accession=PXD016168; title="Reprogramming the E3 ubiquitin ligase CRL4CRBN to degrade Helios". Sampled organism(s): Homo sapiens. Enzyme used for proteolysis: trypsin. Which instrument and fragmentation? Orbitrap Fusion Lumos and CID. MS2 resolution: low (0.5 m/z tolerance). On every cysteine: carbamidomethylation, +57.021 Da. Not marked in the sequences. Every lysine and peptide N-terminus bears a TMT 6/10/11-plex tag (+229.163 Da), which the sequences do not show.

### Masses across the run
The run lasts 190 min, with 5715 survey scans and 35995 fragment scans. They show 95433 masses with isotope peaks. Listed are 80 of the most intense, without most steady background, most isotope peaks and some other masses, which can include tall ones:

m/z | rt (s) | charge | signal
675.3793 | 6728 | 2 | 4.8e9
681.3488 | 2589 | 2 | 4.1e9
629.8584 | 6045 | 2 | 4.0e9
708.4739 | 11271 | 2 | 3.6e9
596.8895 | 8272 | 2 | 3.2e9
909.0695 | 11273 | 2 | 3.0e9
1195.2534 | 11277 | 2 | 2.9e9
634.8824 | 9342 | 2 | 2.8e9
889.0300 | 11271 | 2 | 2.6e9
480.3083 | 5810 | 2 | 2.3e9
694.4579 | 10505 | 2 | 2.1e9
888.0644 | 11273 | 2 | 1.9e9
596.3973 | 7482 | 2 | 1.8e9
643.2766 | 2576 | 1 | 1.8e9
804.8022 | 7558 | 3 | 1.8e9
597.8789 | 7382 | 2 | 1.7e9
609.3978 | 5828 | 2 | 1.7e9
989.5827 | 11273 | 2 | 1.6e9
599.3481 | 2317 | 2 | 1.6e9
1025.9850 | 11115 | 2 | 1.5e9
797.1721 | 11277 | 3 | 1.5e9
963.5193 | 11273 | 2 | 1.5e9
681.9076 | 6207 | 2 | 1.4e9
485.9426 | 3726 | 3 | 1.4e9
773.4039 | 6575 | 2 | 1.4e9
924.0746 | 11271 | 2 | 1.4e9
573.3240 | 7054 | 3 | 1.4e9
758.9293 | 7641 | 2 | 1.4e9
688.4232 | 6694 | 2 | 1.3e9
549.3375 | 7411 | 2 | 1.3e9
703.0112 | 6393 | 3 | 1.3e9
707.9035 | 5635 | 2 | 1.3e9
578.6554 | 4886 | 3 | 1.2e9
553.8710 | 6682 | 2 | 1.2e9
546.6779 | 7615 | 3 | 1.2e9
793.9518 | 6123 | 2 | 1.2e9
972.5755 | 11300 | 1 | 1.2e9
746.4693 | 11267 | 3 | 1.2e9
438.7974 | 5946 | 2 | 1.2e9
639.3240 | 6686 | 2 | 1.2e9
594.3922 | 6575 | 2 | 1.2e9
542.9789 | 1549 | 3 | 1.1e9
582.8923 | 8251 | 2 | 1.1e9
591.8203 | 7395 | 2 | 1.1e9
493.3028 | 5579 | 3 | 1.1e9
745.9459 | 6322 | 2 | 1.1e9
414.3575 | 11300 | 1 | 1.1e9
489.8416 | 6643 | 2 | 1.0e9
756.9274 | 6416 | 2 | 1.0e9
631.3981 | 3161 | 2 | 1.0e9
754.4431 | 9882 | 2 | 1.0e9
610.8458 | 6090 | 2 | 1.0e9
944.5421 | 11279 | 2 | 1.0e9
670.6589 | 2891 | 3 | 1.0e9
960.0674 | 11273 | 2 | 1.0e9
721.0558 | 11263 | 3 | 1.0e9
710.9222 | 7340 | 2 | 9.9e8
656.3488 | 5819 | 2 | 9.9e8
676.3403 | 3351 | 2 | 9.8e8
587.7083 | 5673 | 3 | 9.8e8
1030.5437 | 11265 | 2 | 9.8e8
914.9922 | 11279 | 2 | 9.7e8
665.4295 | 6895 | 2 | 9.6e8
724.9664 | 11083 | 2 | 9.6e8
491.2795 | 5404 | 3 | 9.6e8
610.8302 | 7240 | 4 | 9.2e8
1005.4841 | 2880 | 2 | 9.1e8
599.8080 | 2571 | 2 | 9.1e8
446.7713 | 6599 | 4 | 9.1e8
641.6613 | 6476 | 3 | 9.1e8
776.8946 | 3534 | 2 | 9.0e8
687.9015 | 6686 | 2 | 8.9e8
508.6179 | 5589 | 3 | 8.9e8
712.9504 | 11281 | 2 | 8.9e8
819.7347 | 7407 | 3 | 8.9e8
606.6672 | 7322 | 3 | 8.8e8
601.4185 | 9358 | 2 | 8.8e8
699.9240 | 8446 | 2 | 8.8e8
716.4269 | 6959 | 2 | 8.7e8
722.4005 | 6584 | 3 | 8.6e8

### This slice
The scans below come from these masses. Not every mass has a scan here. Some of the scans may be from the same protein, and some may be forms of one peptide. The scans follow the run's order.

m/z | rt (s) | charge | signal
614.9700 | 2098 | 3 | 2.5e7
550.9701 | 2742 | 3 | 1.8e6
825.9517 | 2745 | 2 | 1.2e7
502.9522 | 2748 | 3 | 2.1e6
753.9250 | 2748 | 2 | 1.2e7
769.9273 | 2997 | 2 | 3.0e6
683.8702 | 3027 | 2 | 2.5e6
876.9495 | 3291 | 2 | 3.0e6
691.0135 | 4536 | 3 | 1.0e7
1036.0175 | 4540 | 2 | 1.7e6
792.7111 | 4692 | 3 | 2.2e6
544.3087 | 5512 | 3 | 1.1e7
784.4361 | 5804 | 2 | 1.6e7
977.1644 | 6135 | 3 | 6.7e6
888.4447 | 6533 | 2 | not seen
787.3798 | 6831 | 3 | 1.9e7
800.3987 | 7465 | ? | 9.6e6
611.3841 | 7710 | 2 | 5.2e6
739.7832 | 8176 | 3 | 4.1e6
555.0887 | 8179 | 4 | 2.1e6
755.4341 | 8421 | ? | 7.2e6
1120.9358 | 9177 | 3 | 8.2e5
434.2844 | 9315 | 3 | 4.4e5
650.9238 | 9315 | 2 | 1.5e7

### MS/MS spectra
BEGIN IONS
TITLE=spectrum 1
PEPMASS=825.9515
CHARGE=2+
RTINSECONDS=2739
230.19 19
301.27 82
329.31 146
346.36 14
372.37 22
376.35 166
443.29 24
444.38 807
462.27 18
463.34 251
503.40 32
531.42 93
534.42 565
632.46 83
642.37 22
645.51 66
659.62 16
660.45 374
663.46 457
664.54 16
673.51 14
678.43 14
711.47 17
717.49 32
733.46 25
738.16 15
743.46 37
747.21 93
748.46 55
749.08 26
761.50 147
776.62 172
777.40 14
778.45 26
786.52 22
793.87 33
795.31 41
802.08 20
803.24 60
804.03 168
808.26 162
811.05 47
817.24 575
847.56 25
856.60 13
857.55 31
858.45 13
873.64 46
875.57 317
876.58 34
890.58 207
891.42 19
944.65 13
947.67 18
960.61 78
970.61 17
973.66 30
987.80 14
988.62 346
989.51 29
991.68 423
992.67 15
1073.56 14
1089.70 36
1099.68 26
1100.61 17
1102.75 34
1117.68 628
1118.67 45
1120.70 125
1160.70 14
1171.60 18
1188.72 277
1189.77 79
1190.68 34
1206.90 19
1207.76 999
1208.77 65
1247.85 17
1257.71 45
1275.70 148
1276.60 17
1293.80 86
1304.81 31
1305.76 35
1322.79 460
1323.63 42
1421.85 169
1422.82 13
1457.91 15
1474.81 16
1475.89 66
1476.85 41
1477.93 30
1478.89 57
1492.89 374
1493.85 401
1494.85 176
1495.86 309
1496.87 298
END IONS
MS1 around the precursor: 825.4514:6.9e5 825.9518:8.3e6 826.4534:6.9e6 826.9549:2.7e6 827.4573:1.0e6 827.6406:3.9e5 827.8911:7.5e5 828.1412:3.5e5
Assignment: VDSETNIEASK
How sure: 99%
Close rivals: nothing close
From: Histone-lysine N-methyltransferase SETD2 (SETD2, Q9BYW2)
Fragment assignments:
301.27	a1
329.31	b1
376.35	y1
444.38	b2
463.34	y2
503.40	a3
531.42	b3
534.42	y3
632.46	a4
642.37	b4-18
645.51	y4-18
660.45	b4
663.46	y4
664.54	y4 isotope
733.46	a5
743.46	b5-18
761.50	b5
776.62	y5
817.24	precursor-18(2+)
847.56	a6
857.55	b6-18
873.64	y6-17
875.57	b6
876.58	b6 isotope
890.58	y6
891.42	y6 isotope
960.61	a7
970.61	b7-18
973.66	y7-18
988.62	b7
989.51	b7 isotope
991.68	y7
992.67	y7 isotope
1089.70	a8
1099.68	b8-18
1102.75	y8-18
1117.68	b8
1118.67	b8 isotope
1120.70	y8
1188.72	b9
1207.76	y9
1208.77	y9 isotope
1257.71	b10-18
1275.70	b10
1276.60	b10 isotope
1304.81	y10-18
1305.76	y10-17
1322.79	y10
1323.63	y10 isotope

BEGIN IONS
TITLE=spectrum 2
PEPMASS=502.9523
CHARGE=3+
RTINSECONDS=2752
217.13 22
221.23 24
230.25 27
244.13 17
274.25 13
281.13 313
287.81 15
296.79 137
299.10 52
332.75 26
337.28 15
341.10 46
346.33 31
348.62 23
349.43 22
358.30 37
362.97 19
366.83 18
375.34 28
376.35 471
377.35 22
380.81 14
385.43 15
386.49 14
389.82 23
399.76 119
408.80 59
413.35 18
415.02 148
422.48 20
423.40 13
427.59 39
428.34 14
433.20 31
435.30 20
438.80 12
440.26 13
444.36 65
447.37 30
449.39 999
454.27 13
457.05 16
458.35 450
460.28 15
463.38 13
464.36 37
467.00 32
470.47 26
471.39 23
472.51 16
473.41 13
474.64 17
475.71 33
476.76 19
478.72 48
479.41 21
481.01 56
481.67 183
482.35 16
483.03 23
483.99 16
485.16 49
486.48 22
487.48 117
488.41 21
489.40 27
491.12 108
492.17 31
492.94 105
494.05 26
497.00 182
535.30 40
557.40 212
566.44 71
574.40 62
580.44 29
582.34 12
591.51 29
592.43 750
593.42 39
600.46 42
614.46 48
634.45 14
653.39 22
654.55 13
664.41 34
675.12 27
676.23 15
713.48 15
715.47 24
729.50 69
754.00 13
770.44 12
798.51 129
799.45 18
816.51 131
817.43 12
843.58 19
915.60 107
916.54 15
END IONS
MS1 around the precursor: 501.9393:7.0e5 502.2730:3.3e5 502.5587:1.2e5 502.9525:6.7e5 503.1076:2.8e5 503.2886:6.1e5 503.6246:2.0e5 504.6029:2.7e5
Assignment: QLEESVSEK
How sure: 99%
Close rivals: nothing close
From: Chromosome-associated kinesin KIF4A (KIF4A, O95239)
Fragment assignments:
296.79	y3(2+)
346.33	y4(2+)
376.35	y1
377.35	y1 isotope
389.82	y5(2+)
399.76	b5-18(2+)
408.80	b5(2+)
449.39	b6-18(2+)
458.35	b6(2+)
492.94	b7-18(2+)
497.00	precursor-18(3+)
557.40	b8-18(2+)
574.40	y3-18
592.43	y3
593.42	y3 isotope
600.46	b3
729.50	b4
798.51	b5-18
799.45	b5-18 isotope
816.51	b5
817.43	b5 isotope
915.60	b6
916.54	b6 isotope

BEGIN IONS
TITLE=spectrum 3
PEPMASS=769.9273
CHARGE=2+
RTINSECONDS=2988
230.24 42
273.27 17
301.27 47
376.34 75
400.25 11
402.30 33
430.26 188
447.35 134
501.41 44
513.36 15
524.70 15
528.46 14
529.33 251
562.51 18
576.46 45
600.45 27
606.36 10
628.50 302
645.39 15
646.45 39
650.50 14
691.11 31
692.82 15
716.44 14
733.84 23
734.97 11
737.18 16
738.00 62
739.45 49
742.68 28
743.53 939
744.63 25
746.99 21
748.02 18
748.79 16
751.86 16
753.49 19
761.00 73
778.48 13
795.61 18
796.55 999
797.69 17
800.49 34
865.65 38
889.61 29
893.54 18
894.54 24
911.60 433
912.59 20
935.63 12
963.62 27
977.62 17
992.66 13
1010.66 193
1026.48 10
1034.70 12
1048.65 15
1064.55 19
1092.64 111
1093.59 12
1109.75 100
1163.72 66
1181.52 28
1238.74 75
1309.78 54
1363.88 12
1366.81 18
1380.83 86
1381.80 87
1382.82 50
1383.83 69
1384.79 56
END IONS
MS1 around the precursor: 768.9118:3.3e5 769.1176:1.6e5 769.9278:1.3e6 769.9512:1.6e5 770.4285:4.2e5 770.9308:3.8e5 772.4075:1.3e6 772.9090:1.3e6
Assignment: AEVVN[+0.9840]GYEAK
How sure: 99%
Close rivals: nothing close
From: Ankyrin repeat domain-containing protein 13A (ANKRD13A, Q8IZ07)
Fragment assignments:
301.27	b1
376.34	y1
402.30	a2
430.26	b2
447.35	y2
501.41	a3
529.33	b3
576.46	y3
600.45	a4
628.50	b4
739.45	y4
743.53	b5
744.63	b5 isotope
761.00	precursor-18(2+)
796.55	y5
797.69	y5 isotope
800.49	b6
894.54	y6-17
911.60	y6
912.59	y6 isotope
963.62	b7
1010.66	y7
1092.64	b8
1093.59	b8 isotope
1109.75	y8
1163.72	b9
1238.74	y9

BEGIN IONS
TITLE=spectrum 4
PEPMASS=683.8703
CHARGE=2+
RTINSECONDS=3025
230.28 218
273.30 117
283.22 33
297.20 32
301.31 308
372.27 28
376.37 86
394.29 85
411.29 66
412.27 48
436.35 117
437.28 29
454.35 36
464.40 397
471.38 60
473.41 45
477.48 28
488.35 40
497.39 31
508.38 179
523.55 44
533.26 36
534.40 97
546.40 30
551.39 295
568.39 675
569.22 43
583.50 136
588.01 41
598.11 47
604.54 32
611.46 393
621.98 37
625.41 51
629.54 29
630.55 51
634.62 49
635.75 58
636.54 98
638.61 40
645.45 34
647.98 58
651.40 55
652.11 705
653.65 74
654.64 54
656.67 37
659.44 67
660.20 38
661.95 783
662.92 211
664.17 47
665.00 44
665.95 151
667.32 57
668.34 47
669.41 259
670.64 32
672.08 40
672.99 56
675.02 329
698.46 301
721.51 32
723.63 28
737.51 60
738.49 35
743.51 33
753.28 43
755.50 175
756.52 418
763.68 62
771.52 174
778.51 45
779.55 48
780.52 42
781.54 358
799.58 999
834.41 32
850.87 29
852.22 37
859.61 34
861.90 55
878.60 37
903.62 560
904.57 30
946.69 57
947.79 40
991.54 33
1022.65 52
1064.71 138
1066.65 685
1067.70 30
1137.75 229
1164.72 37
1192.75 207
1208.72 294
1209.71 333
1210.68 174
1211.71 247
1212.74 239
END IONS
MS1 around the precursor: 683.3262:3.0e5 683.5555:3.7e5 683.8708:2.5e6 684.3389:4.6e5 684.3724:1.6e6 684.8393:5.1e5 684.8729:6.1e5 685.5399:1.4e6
Assignment: AYFSTPPAQR
How sure: 99%
Close rivals: nothing close
From: Cyanocobalamin reductase / alkylcobalamin dealkylase (MMACHC, Q9Y4U1)
Fragment assignments:
273.30	a1
301.31	b1
436.35	a2
454.35	y4-17
464.40	b2
471.38	y4
551.39	y5-17
568.39	y5
569.22	y5 isotope
583.50	a3
611.46	b3
651.40	y6-18
669.41	y6
675.02	precursor-18(2+)
698.46	b4
756.52	y7
771.52	a5
781.54	b5-18
799.58	b5
878.60	b6-18
903.62	y8
904.57	y8 isotope
1064.71	b8
1066.65	y9
1067.70	y9 isotope
1164.72	a9
1192.75	b9

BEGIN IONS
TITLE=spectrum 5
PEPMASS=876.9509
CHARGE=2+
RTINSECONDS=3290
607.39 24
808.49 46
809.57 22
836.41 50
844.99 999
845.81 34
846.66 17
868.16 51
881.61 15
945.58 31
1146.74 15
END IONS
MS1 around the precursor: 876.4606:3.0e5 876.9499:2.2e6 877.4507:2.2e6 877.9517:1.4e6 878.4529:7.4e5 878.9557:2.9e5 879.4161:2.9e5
Assignment: GLGM[+15.9949]NNLPSNYTAR
How sure: 60%
Close rivals: another sequence or form - 40%
From: DNA-binding protein RFX7 (RFX7, Q2KHR2), if the peptide is right
Fragment assignments:
607.39	y5-17
808.49	y7
809.57	y7 isotope
868.16	precursor-18(2+)
945.58	b7

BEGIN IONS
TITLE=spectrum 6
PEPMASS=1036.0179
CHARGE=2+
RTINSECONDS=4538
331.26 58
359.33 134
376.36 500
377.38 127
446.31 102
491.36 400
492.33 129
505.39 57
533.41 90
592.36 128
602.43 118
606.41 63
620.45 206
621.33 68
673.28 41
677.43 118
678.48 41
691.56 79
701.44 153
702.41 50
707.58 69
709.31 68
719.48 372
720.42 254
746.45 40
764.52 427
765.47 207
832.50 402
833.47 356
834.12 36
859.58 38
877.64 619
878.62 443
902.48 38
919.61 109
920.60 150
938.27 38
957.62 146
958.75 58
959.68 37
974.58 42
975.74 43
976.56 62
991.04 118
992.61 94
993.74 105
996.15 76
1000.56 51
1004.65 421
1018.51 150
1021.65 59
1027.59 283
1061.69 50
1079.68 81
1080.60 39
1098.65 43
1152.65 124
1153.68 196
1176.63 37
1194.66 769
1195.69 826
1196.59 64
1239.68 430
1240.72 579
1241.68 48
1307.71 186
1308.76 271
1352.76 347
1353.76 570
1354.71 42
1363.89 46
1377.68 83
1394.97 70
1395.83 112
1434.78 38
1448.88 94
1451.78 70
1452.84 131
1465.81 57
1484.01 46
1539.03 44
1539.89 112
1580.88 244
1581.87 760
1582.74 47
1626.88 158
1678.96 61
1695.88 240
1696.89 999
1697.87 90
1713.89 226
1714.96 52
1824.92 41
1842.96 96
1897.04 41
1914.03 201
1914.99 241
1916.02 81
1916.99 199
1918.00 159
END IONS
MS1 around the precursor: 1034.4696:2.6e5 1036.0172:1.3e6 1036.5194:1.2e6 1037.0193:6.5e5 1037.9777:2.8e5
Assignment: ESSSVLSCDISADDK
How sure: 99%
Close rivals: nothing close
From: Transducin-like enhancer protein 3 (TLE3, Q04726)
Fragment assignments:
331.26	a1
359.33	b1
376.36	y1
377.38	y1 isotope
446.31	b2
491.36	y2
492.33	y2 isotope
505.39	a3
533.41	b3
592.36	a4
602.43	b4-18
606.41	y3
620.45	b4
621.33	b4 isotope
677.43	y4
678.48	y4 isotope
691.56	a5
701.44	b5-18
719.48	b5
746.45	y5-18
764.52	y5
765.47	y5 isotope
832.50	b6
859.58	y6-18
877.64	y6
878.62	y6 isotope
919.61	b7
974.58	y7-18
992.61	y7
1061.69	b8-18
1079.68	b8
1080.60	b8 isotope
1152.65	y8
1176.63	b9-18
1194.66	b9
1239.68	y9
1307.71	b10
1352.76	y10
1434.78	y11-17
1451.78	y11
1465.81	b12
1580.88	b13
1695.88	b14

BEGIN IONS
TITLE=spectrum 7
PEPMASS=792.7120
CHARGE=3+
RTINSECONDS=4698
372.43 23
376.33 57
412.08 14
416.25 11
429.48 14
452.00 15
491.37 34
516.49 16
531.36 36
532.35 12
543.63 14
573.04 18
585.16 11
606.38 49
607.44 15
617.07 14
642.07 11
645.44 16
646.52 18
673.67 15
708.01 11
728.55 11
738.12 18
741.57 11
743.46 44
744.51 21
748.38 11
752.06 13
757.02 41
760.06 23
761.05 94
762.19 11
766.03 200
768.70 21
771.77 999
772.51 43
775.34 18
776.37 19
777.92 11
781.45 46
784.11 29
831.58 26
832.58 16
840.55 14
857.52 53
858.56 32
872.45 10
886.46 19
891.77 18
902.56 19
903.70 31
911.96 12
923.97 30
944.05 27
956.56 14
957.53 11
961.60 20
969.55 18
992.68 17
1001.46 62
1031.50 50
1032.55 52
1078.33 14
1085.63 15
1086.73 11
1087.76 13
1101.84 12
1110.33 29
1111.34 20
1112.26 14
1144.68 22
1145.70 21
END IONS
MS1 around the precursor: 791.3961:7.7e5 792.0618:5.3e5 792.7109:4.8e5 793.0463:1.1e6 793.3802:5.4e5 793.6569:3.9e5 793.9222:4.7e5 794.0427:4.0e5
Assignment: GEDNWAELM[+15.9949]EVNHDDK
How sure: 99%
Close rivals: nothing close
From: Ankyrin repeat domain-containing protein 13A (ANKRD13A, Q8IZ07)
Fragment assignments:
372.43	y4(2+)
376.33	y1
491.37	y2
531.36	b3
532.35	b3 isotope
606.38	y3
607.44	y3 isotope
743.46	y4
744.51	y4 isotope
831.58	b5
832.58	b5 isotope
857.52	y5
858.56	y5 isotope
1031.50	b7
1144.68	b8

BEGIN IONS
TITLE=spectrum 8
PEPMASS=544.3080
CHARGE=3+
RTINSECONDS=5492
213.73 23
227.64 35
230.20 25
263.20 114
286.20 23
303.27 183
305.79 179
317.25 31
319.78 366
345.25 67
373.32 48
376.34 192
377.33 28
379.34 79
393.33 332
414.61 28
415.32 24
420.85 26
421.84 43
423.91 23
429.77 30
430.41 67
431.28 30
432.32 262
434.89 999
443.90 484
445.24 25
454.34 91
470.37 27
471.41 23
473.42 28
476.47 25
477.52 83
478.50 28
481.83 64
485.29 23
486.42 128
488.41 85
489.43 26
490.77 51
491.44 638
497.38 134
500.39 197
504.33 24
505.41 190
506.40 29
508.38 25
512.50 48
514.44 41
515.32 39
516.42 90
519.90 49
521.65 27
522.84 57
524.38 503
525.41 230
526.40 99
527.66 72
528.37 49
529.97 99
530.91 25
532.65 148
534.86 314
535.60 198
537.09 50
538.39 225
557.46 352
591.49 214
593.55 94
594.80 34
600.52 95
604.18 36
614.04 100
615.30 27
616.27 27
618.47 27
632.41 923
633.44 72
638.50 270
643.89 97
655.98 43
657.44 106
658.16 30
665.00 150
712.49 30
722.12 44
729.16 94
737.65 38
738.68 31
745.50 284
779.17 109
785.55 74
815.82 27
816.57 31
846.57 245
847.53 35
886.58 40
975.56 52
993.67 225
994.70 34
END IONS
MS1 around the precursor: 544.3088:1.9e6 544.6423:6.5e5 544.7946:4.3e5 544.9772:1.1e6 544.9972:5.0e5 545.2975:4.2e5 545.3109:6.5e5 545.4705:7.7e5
Assignment: SHAIFTISLEQR
How sure: 75%
Close rivals: SHAIFTISIEQR - 20%
Mass alone cannot separate the I and L versions.
From: Chromosome-associated kinesin KIF4A (KIF4A, O95239) (or a close relative)
Fragment assignments, taking the likeliest candidate:
263.20	b3(2+)
286.20	y2-17
303.27	y2
317.25	b1
319.78	b4(2+)
373.32	y6(2+)
393.33	b5(2+)
423.91	y7(2+)
432.32	y3
434.89	b6-18(2+)
443.90	b6(2+)
454.34	b2
488.41	y8-18(2+)
491.44	b7-18(2+)
497.38	a3 or y8(2+)
500.39	b7(2+)
528.37	y4-17
534.86	b8-18(2+)
538.39	precursor-18(3+)
591.49	b9-18(2+)
600.52	b9(2+)
632.41	y5
633.44	y5 isotope
638.50	b4
665.00	b10(2+)
729.16	b11(2+)
745.50	y6
785.55	b5
846.57	y7
847.53	y7 isotope
886.58	b6
993.67	y8
994.70	y8 isotope

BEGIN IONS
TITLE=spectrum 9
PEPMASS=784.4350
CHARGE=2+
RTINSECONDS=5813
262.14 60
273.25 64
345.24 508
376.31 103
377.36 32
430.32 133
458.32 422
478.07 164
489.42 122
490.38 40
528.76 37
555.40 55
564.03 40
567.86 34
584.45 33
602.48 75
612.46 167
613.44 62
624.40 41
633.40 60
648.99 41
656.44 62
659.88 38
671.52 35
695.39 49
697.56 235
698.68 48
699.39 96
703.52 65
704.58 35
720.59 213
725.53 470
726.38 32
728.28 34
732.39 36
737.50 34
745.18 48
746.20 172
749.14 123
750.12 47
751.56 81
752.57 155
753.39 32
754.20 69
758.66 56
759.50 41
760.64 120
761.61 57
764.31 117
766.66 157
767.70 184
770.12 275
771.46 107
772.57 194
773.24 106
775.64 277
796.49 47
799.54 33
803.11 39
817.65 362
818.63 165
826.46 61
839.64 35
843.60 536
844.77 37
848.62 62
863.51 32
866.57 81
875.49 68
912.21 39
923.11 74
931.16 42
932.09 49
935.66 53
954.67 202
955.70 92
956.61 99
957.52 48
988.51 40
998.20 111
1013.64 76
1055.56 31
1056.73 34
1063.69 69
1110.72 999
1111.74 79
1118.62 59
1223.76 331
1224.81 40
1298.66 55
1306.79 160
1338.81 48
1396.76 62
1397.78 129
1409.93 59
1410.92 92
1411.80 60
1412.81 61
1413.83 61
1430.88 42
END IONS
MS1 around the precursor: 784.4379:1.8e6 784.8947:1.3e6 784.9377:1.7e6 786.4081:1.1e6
Assignment: DLPGIPLQNESR
How sure: 99%
Close rivals: nothing close
From: Flap endonuclease GEN homolog 1 (GEN1, Q17RS7)
Fragment assignments:
262.14	y2
345.24	b1
430.32	a2
458.32	b2
555.40	b3
584.45	a4
612.46	b4
613.44	b4 isotope
633.40	y5
697.56	a5
725.53	b5
726.38	b5 isotope
775.64	precursor-18(2+)
826.46	y7-17
843.60	y7
844.77	y7 isotope
935.66	b7
956.61	y8
957.52	y8 isotope
1013.64	y9
1063.69	b8
1110.72	y10
1111.74	y10 isotope
1223.76	y11
1224.81	y11 isotope
1306.79	b10

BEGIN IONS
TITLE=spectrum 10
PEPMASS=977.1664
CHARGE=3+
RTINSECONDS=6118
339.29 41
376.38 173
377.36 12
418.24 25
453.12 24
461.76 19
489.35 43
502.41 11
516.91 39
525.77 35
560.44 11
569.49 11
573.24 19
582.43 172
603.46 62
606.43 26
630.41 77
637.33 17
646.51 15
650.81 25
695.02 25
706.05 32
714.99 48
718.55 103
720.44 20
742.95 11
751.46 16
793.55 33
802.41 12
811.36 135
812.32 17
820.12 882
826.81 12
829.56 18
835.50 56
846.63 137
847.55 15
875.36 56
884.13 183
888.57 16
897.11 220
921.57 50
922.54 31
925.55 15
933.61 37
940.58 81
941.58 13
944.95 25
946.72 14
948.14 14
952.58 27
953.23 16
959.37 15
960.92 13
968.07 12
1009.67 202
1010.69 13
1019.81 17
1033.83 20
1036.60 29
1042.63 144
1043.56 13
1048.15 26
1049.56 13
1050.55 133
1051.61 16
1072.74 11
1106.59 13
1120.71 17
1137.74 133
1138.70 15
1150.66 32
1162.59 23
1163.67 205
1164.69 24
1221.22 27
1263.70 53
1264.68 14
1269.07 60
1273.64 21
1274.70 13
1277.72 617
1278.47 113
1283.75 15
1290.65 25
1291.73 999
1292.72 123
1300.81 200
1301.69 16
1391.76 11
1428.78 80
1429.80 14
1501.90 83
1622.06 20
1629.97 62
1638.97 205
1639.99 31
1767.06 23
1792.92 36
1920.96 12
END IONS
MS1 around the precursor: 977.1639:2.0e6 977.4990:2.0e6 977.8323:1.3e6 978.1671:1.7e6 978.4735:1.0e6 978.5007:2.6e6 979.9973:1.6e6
Assignment: M[+15.9949]TQNDSQLQPIQYQYQDNIK
How sure: 99%
Close rivals: nothing close
From: Chromosome-associated kinesin KIF4A (KIF4A, O95239)
Fragment assignments:
376.38	y1
489.35	y2
582.43	b8(2+)
603.46	y3
606.43	b3
695.02	b10(2+)
714.99	y9(2+)
718.55	y4
720.44	b4
811.36	y11-18(2+) or y11-17(2+)
820.12	y11(2+)
835.50	b5
846.63	y5
847.55	y5 isotope
884.13	y12(2+)
897.11	b13(2+)
922.54	b6
940.58	y13(2+)
1009.67	y6
1010.69	y6 isotope
1042.63	b15(2+)
1048.15	y15(2+)
1050.55	b7
1051.61	b7 isotope
1137.74	y7
1138.70	y7 isotope
1162.59	y17(2+)
1163.67	b8
1164.69	b8 isotope
1221.22	b18(2+)
1263.70	a9
1273.64	b9-18
1274.70	b9-18 isotope
1291.73	b9
1292.72	b9 isotope
1300.81	y8
1301.69	y8 isotope
1428.78	y9
1429.80	y9 isotope
1501.90	b11
1629.97	b12
1638.97	y11
1639.99	y11 isotope
1767.06	y12
1792.92	b13

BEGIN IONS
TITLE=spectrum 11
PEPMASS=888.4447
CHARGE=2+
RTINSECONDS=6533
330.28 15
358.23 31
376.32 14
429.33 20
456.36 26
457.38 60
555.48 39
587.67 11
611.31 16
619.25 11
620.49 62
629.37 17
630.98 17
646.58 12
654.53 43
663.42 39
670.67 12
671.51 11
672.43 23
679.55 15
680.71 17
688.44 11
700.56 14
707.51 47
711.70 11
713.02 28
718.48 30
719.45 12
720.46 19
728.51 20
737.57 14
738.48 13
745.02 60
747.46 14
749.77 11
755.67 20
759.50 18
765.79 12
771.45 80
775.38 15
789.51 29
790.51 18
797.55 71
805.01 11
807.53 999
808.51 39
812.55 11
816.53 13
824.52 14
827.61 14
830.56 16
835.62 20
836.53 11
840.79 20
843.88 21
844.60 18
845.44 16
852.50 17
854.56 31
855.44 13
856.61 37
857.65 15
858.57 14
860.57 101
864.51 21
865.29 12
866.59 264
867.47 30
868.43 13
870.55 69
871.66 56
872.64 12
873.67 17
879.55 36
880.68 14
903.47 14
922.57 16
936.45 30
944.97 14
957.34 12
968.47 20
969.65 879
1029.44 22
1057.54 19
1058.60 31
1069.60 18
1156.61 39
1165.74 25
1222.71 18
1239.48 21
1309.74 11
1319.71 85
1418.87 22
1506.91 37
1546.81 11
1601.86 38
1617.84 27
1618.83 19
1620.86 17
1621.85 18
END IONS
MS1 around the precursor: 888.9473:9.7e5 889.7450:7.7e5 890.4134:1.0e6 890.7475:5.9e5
Assignment: GAVYSFDPVGSYQ[+0.9840]R
How sure: 95%
Close rivals: nothing close
From: Proteasome subunit beta type-1 (PSMB1, P20618)
Fragment assignments:
358.23	b2
429.33	a3
457.38	b3
620.49	b4
707.51	b5
789.51	y7-18
807.53	y7
808.51	y7 isotope
854.56	b6
855.44	b6 isotope
879.55	precursor-18(2+)
969.65	b7
1156.61	y10
1165.74	b9
1319.71	y11
1418.87	y12
1601.86	b13

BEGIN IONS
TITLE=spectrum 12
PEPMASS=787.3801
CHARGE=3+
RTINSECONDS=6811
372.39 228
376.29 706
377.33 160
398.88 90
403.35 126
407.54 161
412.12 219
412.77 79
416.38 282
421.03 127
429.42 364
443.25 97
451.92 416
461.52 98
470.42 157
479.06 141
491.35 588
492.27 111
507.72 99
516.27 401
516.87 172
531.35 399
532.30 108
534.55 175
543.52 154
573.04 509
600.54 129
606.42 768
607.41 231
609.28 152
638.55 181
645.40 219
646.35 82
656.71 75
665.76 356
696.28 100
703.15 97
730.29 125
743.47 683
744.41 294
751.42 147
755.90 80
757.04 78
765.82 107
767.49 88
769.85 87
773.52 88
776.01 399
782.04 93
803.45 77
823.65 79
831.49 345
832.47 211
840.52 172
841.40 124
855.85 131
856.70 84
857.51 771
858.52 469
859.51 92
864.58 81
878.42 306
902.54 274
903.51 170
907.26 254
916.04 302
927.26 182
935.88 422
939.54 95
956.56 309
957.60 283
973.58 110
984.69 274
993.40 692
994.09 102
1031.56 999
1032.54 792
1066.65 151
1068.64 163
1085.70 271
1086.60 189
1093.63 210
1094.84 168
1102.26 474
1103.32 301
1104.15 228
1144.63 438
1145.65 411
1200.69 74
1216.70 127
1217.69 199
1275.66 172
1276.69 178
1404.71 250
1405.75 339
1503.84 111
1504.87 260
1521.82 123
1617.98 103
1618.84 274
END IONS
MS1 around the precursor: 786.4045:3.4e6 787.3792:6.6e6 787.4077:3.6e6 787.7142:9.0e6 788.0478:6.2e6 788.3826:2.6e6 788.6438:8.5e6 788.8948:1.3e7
Compared with scan 7, the neutral mass is about 16.00 Da lighter. The peaks in common include that scan's b7, b8, y1, y2, y3, y4, y4(2+) and y5.
Assignment: GEDNWAELMEVNHDDK
How sure: 99%
Close rivals: nothing close
From: Ankyrin repeat domain-containing protein 13A (ANKRD13A, Q8IZ07)
Fragment assignments:
372.39	y4(2+)
376.29	y1
377.33	y1 isotope
416.38	b2 or b5(2+)
429.42	y5(2+)
479.06	y6(2+)
491.35	y2
492.27	y2 isotope
531.35	b3
532.30	b3 isotope
543.52	y7(2+)
573.04	b8(2+) or y12(3+)
606.42	y3
607.41	y3 isotope
638.55	b9(2+)
645.40	b4
646.35	b4 isotope
665.76	y9(2+)
703.15	b10(2+)
743.47	y4
744.41	y4 isotope
803.45	a5
831.49	b5
832.47	b5 isotope
840.52	y5-17
857.51	y5
902.54	b6
903.51	b6 isotope
935.88	b14(2+)
939.54	y6-17
956.56	y6
993.40	b15(2+)
1031.56	b7
1032.54	b7 isotope
1068.64	y7-17
1085.70	y7
1086.60	y7 isotope
1144.63	b8
1216.70	y8
1275.66	b9
1404.71	b10
1503.84	b11

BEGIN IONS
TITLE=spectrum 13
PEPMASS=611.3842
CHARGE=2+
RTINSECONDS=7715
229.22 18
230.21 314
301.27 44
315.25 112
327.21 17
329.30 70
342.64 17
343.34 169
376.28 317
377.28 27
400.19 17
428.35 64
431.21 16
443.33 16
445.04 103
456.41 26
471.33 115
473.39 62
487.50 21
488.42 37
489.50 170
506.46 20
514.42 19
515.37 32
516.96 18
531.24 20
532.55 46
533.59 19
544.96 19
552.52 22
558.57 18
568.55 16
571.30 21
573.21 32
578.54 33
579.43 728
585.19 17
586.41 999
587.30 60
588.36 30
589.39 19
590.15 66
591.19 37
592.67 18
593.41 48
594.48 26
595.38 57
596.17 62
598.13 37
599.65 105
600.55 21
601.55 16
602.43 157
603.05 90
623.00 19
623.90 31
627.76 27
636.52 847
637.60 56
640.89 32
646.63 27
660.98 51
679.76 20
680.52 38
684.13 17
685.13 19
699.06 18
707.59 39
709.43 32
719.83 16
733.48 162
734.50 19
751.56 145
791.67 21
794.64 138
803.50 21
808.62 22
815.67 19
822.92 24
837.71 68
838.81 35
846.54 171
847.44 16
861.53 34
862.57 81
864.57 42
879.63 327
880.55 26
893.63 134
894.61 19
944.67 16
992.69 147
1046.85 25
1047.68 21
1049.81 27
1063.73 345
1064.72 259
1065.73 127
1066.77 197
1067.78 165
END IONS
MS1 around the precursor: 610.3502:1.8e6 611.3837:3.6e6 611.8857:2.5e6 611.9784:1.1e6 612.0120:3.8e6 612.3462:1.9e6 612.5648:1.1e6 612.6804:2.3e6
Assignment: AIGDFLK
How sure: 95%
Close rivals: nothing close
From: Proto-oncogene Wnt-3 (WNT3, P56703) (or a close relative)
Fragment assignments:
301.27	b1
376.28	y1
377.28	y1 isotope
471.33	b3
489.50	y2
586.41	b4
587.30	b4 isotope
602.43	precursor-18(2+)
636.52	y3
637.60	y3 isotope
733.48	b5
751.56	y4
808.62	y5
846.54	b6
847.44	b6 isotope

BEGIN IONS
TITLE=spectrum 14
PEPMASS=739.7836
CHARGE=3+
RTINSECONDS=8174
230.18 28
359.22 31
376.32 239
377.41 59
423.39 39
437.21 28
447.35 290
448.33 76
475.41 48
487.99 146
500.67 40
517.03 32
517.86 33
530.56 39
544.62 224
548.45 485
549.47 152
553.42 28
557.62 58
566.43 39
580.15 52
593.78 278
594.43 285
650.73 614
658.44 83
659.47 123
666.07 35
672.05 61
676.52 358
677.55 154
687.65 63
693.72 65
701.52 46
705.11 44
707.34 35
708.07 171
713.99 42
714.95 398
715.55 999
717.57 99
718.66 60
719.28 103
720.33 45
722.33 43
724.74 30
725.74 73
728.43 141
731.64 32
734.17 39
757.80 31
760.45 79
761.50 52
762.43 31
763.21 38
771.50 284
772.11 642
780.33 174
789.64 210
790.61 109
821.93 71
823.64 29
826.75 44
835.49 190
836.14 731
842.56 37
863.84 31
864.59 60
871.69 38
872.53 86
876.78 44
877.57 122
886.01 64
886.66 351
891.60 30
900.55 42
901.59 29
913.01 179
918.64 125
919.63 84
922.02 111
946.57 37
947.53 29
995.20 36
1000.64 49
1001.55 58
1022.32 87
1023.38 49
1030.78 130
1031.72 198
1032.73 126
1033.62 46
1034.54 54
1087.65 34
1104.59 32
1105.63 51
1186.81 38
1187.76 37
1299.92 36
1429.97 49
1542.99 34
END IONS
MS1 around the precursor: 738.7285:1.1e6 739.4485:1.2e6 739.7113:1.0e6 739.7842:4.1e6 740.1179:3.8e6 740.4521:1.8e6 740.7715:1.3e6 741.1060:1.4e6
Assignment: EKEELVLELQTAK
How sure: 99%
Close rivals: nothing close
From: Chromosome-associated kinesin KIF4A (KIF4A, O95239)
Fragment assignments:
359.22	b1
376.32	y1
377.41	y1 isotope
423.39	b3(2+)
447.35	y2
448.33	y2 isotope
487.99	b4(2+)
544.62	b5(2+)
548.45	y3
549.47	y3 isotope
593.78	b6(2+)
650.73	b7(2+)
658.44	y4-18
659.47	y4-17
676.52	y4
677.55	y4 isotope
714.95	b8(2+)
771.50	b9(2+)
789.64	y5
790.61	y5 isotope
835.49	b10(2+)
918.64	y6
919.63	y6 isotope
1031.72	y7
1032.73	y7 isotope
1087.65	b5
1186.81	b6
1299.92	b7

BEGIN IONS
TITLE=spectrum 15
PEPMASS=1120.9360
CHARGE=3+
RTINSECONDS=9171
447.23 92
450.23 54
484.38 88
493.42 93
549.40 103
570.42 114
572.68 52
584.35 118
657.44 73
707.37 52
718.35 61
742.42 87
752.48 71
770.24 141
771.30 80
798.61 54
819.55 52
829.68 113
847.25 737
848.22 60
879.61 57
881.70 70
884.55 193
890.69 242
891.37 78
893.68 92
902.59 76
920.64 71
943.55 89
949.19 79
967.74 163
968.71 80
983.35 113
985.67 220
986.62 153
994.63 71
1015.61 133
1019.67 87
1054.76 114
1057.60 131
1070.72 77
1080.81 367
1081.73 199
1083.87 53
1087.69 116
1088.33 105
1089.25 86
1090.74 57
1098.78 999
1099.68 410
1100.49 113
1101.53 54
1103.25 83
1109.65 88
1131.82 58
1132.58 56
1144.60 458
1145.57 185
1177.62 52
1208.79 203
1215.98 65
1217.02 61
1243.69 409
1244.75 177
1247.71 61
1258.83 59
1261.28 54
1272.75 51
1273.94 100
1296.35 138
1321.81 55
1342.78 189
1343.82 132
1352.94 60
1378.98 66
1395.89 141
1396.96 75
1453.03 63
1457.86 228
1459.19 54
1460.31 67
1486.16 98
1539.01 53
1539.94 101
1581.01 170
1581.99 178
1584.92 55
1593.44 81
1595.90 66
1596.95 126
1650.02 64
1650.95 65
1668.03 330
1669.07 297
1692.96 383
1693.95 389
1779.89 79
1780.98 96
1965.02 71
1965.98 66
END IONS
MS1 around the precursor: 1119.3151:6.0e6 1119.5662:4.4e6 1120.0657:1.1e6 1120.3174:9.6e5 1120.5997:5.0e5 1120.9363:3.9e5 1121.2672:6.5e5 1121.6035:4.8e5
Assignment: LVNTLNTIPSLGQSPGPVVVSNNSSAHGSQR as its M+1 isotope
How sure: 95%
Close rivals: nothing close
From: Pogo transposable element with ZNF domain (POGZ, Q7Z3K3)
Fragment assignments:
447.23	y4
493.42	b7(2+)
584.35	y5
657.44	b4
742.42	y7
752.48	b5-18
770.24	y15(2+)
798.61	y16(2+)
847.25	y17(2+)
881.70	y18-18(2+)
884.55	b6
890.69	y18(2+)
902.59	b16-18(2+)
943.55	y9
967.74	b7-18 or y29-18(3+)
983.35	y20(2+)
985.67	b7
986.62	b7 isotope
1057.60	y10
1070.72	a8
1080.81	b8-18
1098.78	b8
1099.68	b8 isotope
1131.82	y23(2+)
1144.60	y11
1145.57	y11 isotope
1243.69	y12
1244.75	y12 isotope
1342.78	y13
1343.82	y13 isotope
1378.98	b11-17
1395.89	b11
1396.96	b11 isotope
1453.03	b12
1486.16	b28(2+)
1581.01	b13
1581.99	b13 isotope
1593.44	b30(2+)
1595.90	y16
1650.02	b14-18
1668.03	b14
1669.07	b14 isotope
1692.96	y17
1693.95	y17 isotope
1779.89	y18
1780.98	y18 isotope
1965.02	y20
1965.98	y20 isotope

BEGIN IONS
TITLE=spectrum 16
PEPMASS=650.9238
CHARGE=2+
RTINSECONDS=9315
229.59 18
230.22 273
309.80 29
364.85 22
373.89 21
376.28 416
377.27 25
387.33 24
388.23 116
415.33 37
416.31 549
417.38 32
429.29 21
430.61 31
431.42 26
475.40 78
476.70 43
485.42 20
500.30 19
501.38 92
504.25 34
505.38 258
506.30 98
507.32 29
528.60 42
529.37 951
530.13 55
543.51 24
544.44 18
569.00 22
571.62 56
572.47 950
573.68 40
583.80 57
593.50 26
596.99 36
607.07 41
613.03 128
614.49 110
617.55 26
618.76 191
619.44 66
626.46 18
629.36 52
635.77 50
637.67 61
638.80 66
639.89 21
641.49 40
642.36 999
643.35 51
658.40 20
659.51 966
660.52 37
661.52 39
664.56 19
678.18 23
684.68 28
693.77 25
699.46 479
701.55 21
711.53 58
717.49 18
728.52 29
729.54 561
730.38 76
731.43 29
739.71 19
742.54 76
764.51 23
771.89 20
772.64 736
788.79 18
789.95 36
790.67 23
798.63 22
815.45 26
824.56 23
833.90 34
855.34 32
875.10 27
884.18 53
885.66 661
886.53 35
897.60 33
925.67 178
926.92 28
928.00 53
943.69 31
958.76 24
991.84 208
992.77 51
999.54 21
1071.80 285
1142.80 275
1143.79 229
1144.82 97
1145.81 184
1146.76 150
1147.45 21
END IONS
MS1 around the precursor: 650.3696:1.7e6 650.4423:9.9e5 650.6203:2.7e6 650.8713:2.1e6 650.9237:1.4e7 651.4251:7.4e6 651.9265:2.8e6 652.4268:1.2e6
Assignment: WLISPVK
How sure: 99%
Close rivals: nothing close
From: Holliday junction recognition protein (HJURP, Q8NCD3)
Fragment assignments:
376.28	y1
377.27	y1 isotope
388.23	a1
416.31	b1
417.38	b1 isotope
475.40	y2
501.38	a2
529.37	b2
572.47	y3
614.49	a3
641.49	y4-18
659.51	y4
660.52	y4 isotope
701.55	a4
711.53	b4-18
729.54	b4
730.38	b4 isotope
772.64	y5
885.66	y6
886.53	y6 isotope
897.60	a6
925.67	b6

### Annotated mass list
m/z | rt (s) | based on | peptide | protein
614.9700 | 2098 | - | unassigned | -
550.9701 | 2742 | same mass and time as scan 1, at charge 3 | VDSETNIEASK | SETD2
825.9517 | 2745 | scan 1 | VDSETNIEASK | SETD2
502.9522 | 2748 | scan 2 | QLEESVSEK | KIF4A
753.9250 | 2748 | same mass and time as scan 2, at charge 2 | QLEESVSEK | KIF4A
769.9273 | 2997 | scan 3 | AEVVN[+0.9840]GYEAK | ANKRD13A
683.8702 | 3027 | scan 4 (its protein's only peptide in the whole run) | AYFSTPPAQR | MMACHC (rests on one peptide)
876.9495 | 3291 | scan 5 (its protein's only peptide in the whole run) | GLGM[+15.9949]NNLPSNYTAR (uncertain) | RFX7, if the peptide is right (rests on one peptide)
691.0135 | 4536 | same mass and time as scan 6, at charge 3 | ESSSVLSCDISADDK | TLE3
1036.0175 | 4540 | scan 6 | ESSSVLSCDISADDK | TLE3
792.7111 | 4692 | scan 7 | GEDNWAELM[+15.9949]EVNHDDK | ANKRD13A
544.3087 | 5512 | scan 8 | SHAIFTISLEQR (I or L uncertain) | KIF4A (or a close relative)
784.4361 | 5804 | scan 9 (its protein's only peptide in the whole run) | DLPGIPLQNESR | GEN1 (rests on one peptide)
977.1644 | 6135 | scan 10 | M[+15.9949]TQNDSQLQPIQYQYQDNIK | KIF4A
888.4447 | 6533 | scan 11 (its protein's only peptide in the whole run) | GAVYSFDPVGSYQ[+0.9840]R | PSMB1 (rests on one peptide)
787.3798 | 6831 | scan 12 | GEDNWAELMEVNHDDK | ANKRD13A
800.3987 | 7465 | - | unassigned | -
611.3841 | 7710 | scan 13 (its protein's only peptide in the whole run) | AIGDFLK | WNT3 (or a close relative) (rests on one peptide)
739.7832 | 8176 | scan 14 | EKEELVLELQTAK | KIF4A
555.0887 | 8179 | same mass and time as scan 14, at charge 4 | EKEELVLELQTAK | KIF4A
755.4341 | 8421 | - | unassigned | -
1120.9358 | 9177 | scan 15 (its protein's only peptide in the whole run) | LVNTLNTIPSLGQSPGPVVVSNNSSAHGSQR as its M+1 isotope | POGZ (rests on one peptide)
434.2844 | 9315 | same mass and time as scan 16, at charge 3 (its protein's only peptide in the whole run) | WLISPVK | HJURP (rests on one peptide)
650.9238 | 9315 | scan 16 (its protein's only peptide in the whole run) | WLISPVK | HJURP (rests on one peptide)

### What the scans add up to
- Scans 2, 8, 10 and 14: 4 peptides of Chromosome-associated kinesin KIF4A (KIF4A, O95239). These scans cover residues 212-223, 543-562, 574-586 and 947-955 of its 1232 residues. 1 of the peptides could also come from a close relative.
- Scans 3, 7 and 12: 2 peptides of Ankyrin repeat domain-containing protein 13A (ANKRD13A, Q8IZ07). These scans cover residues 180-195 and 258-267 of its 590 residues.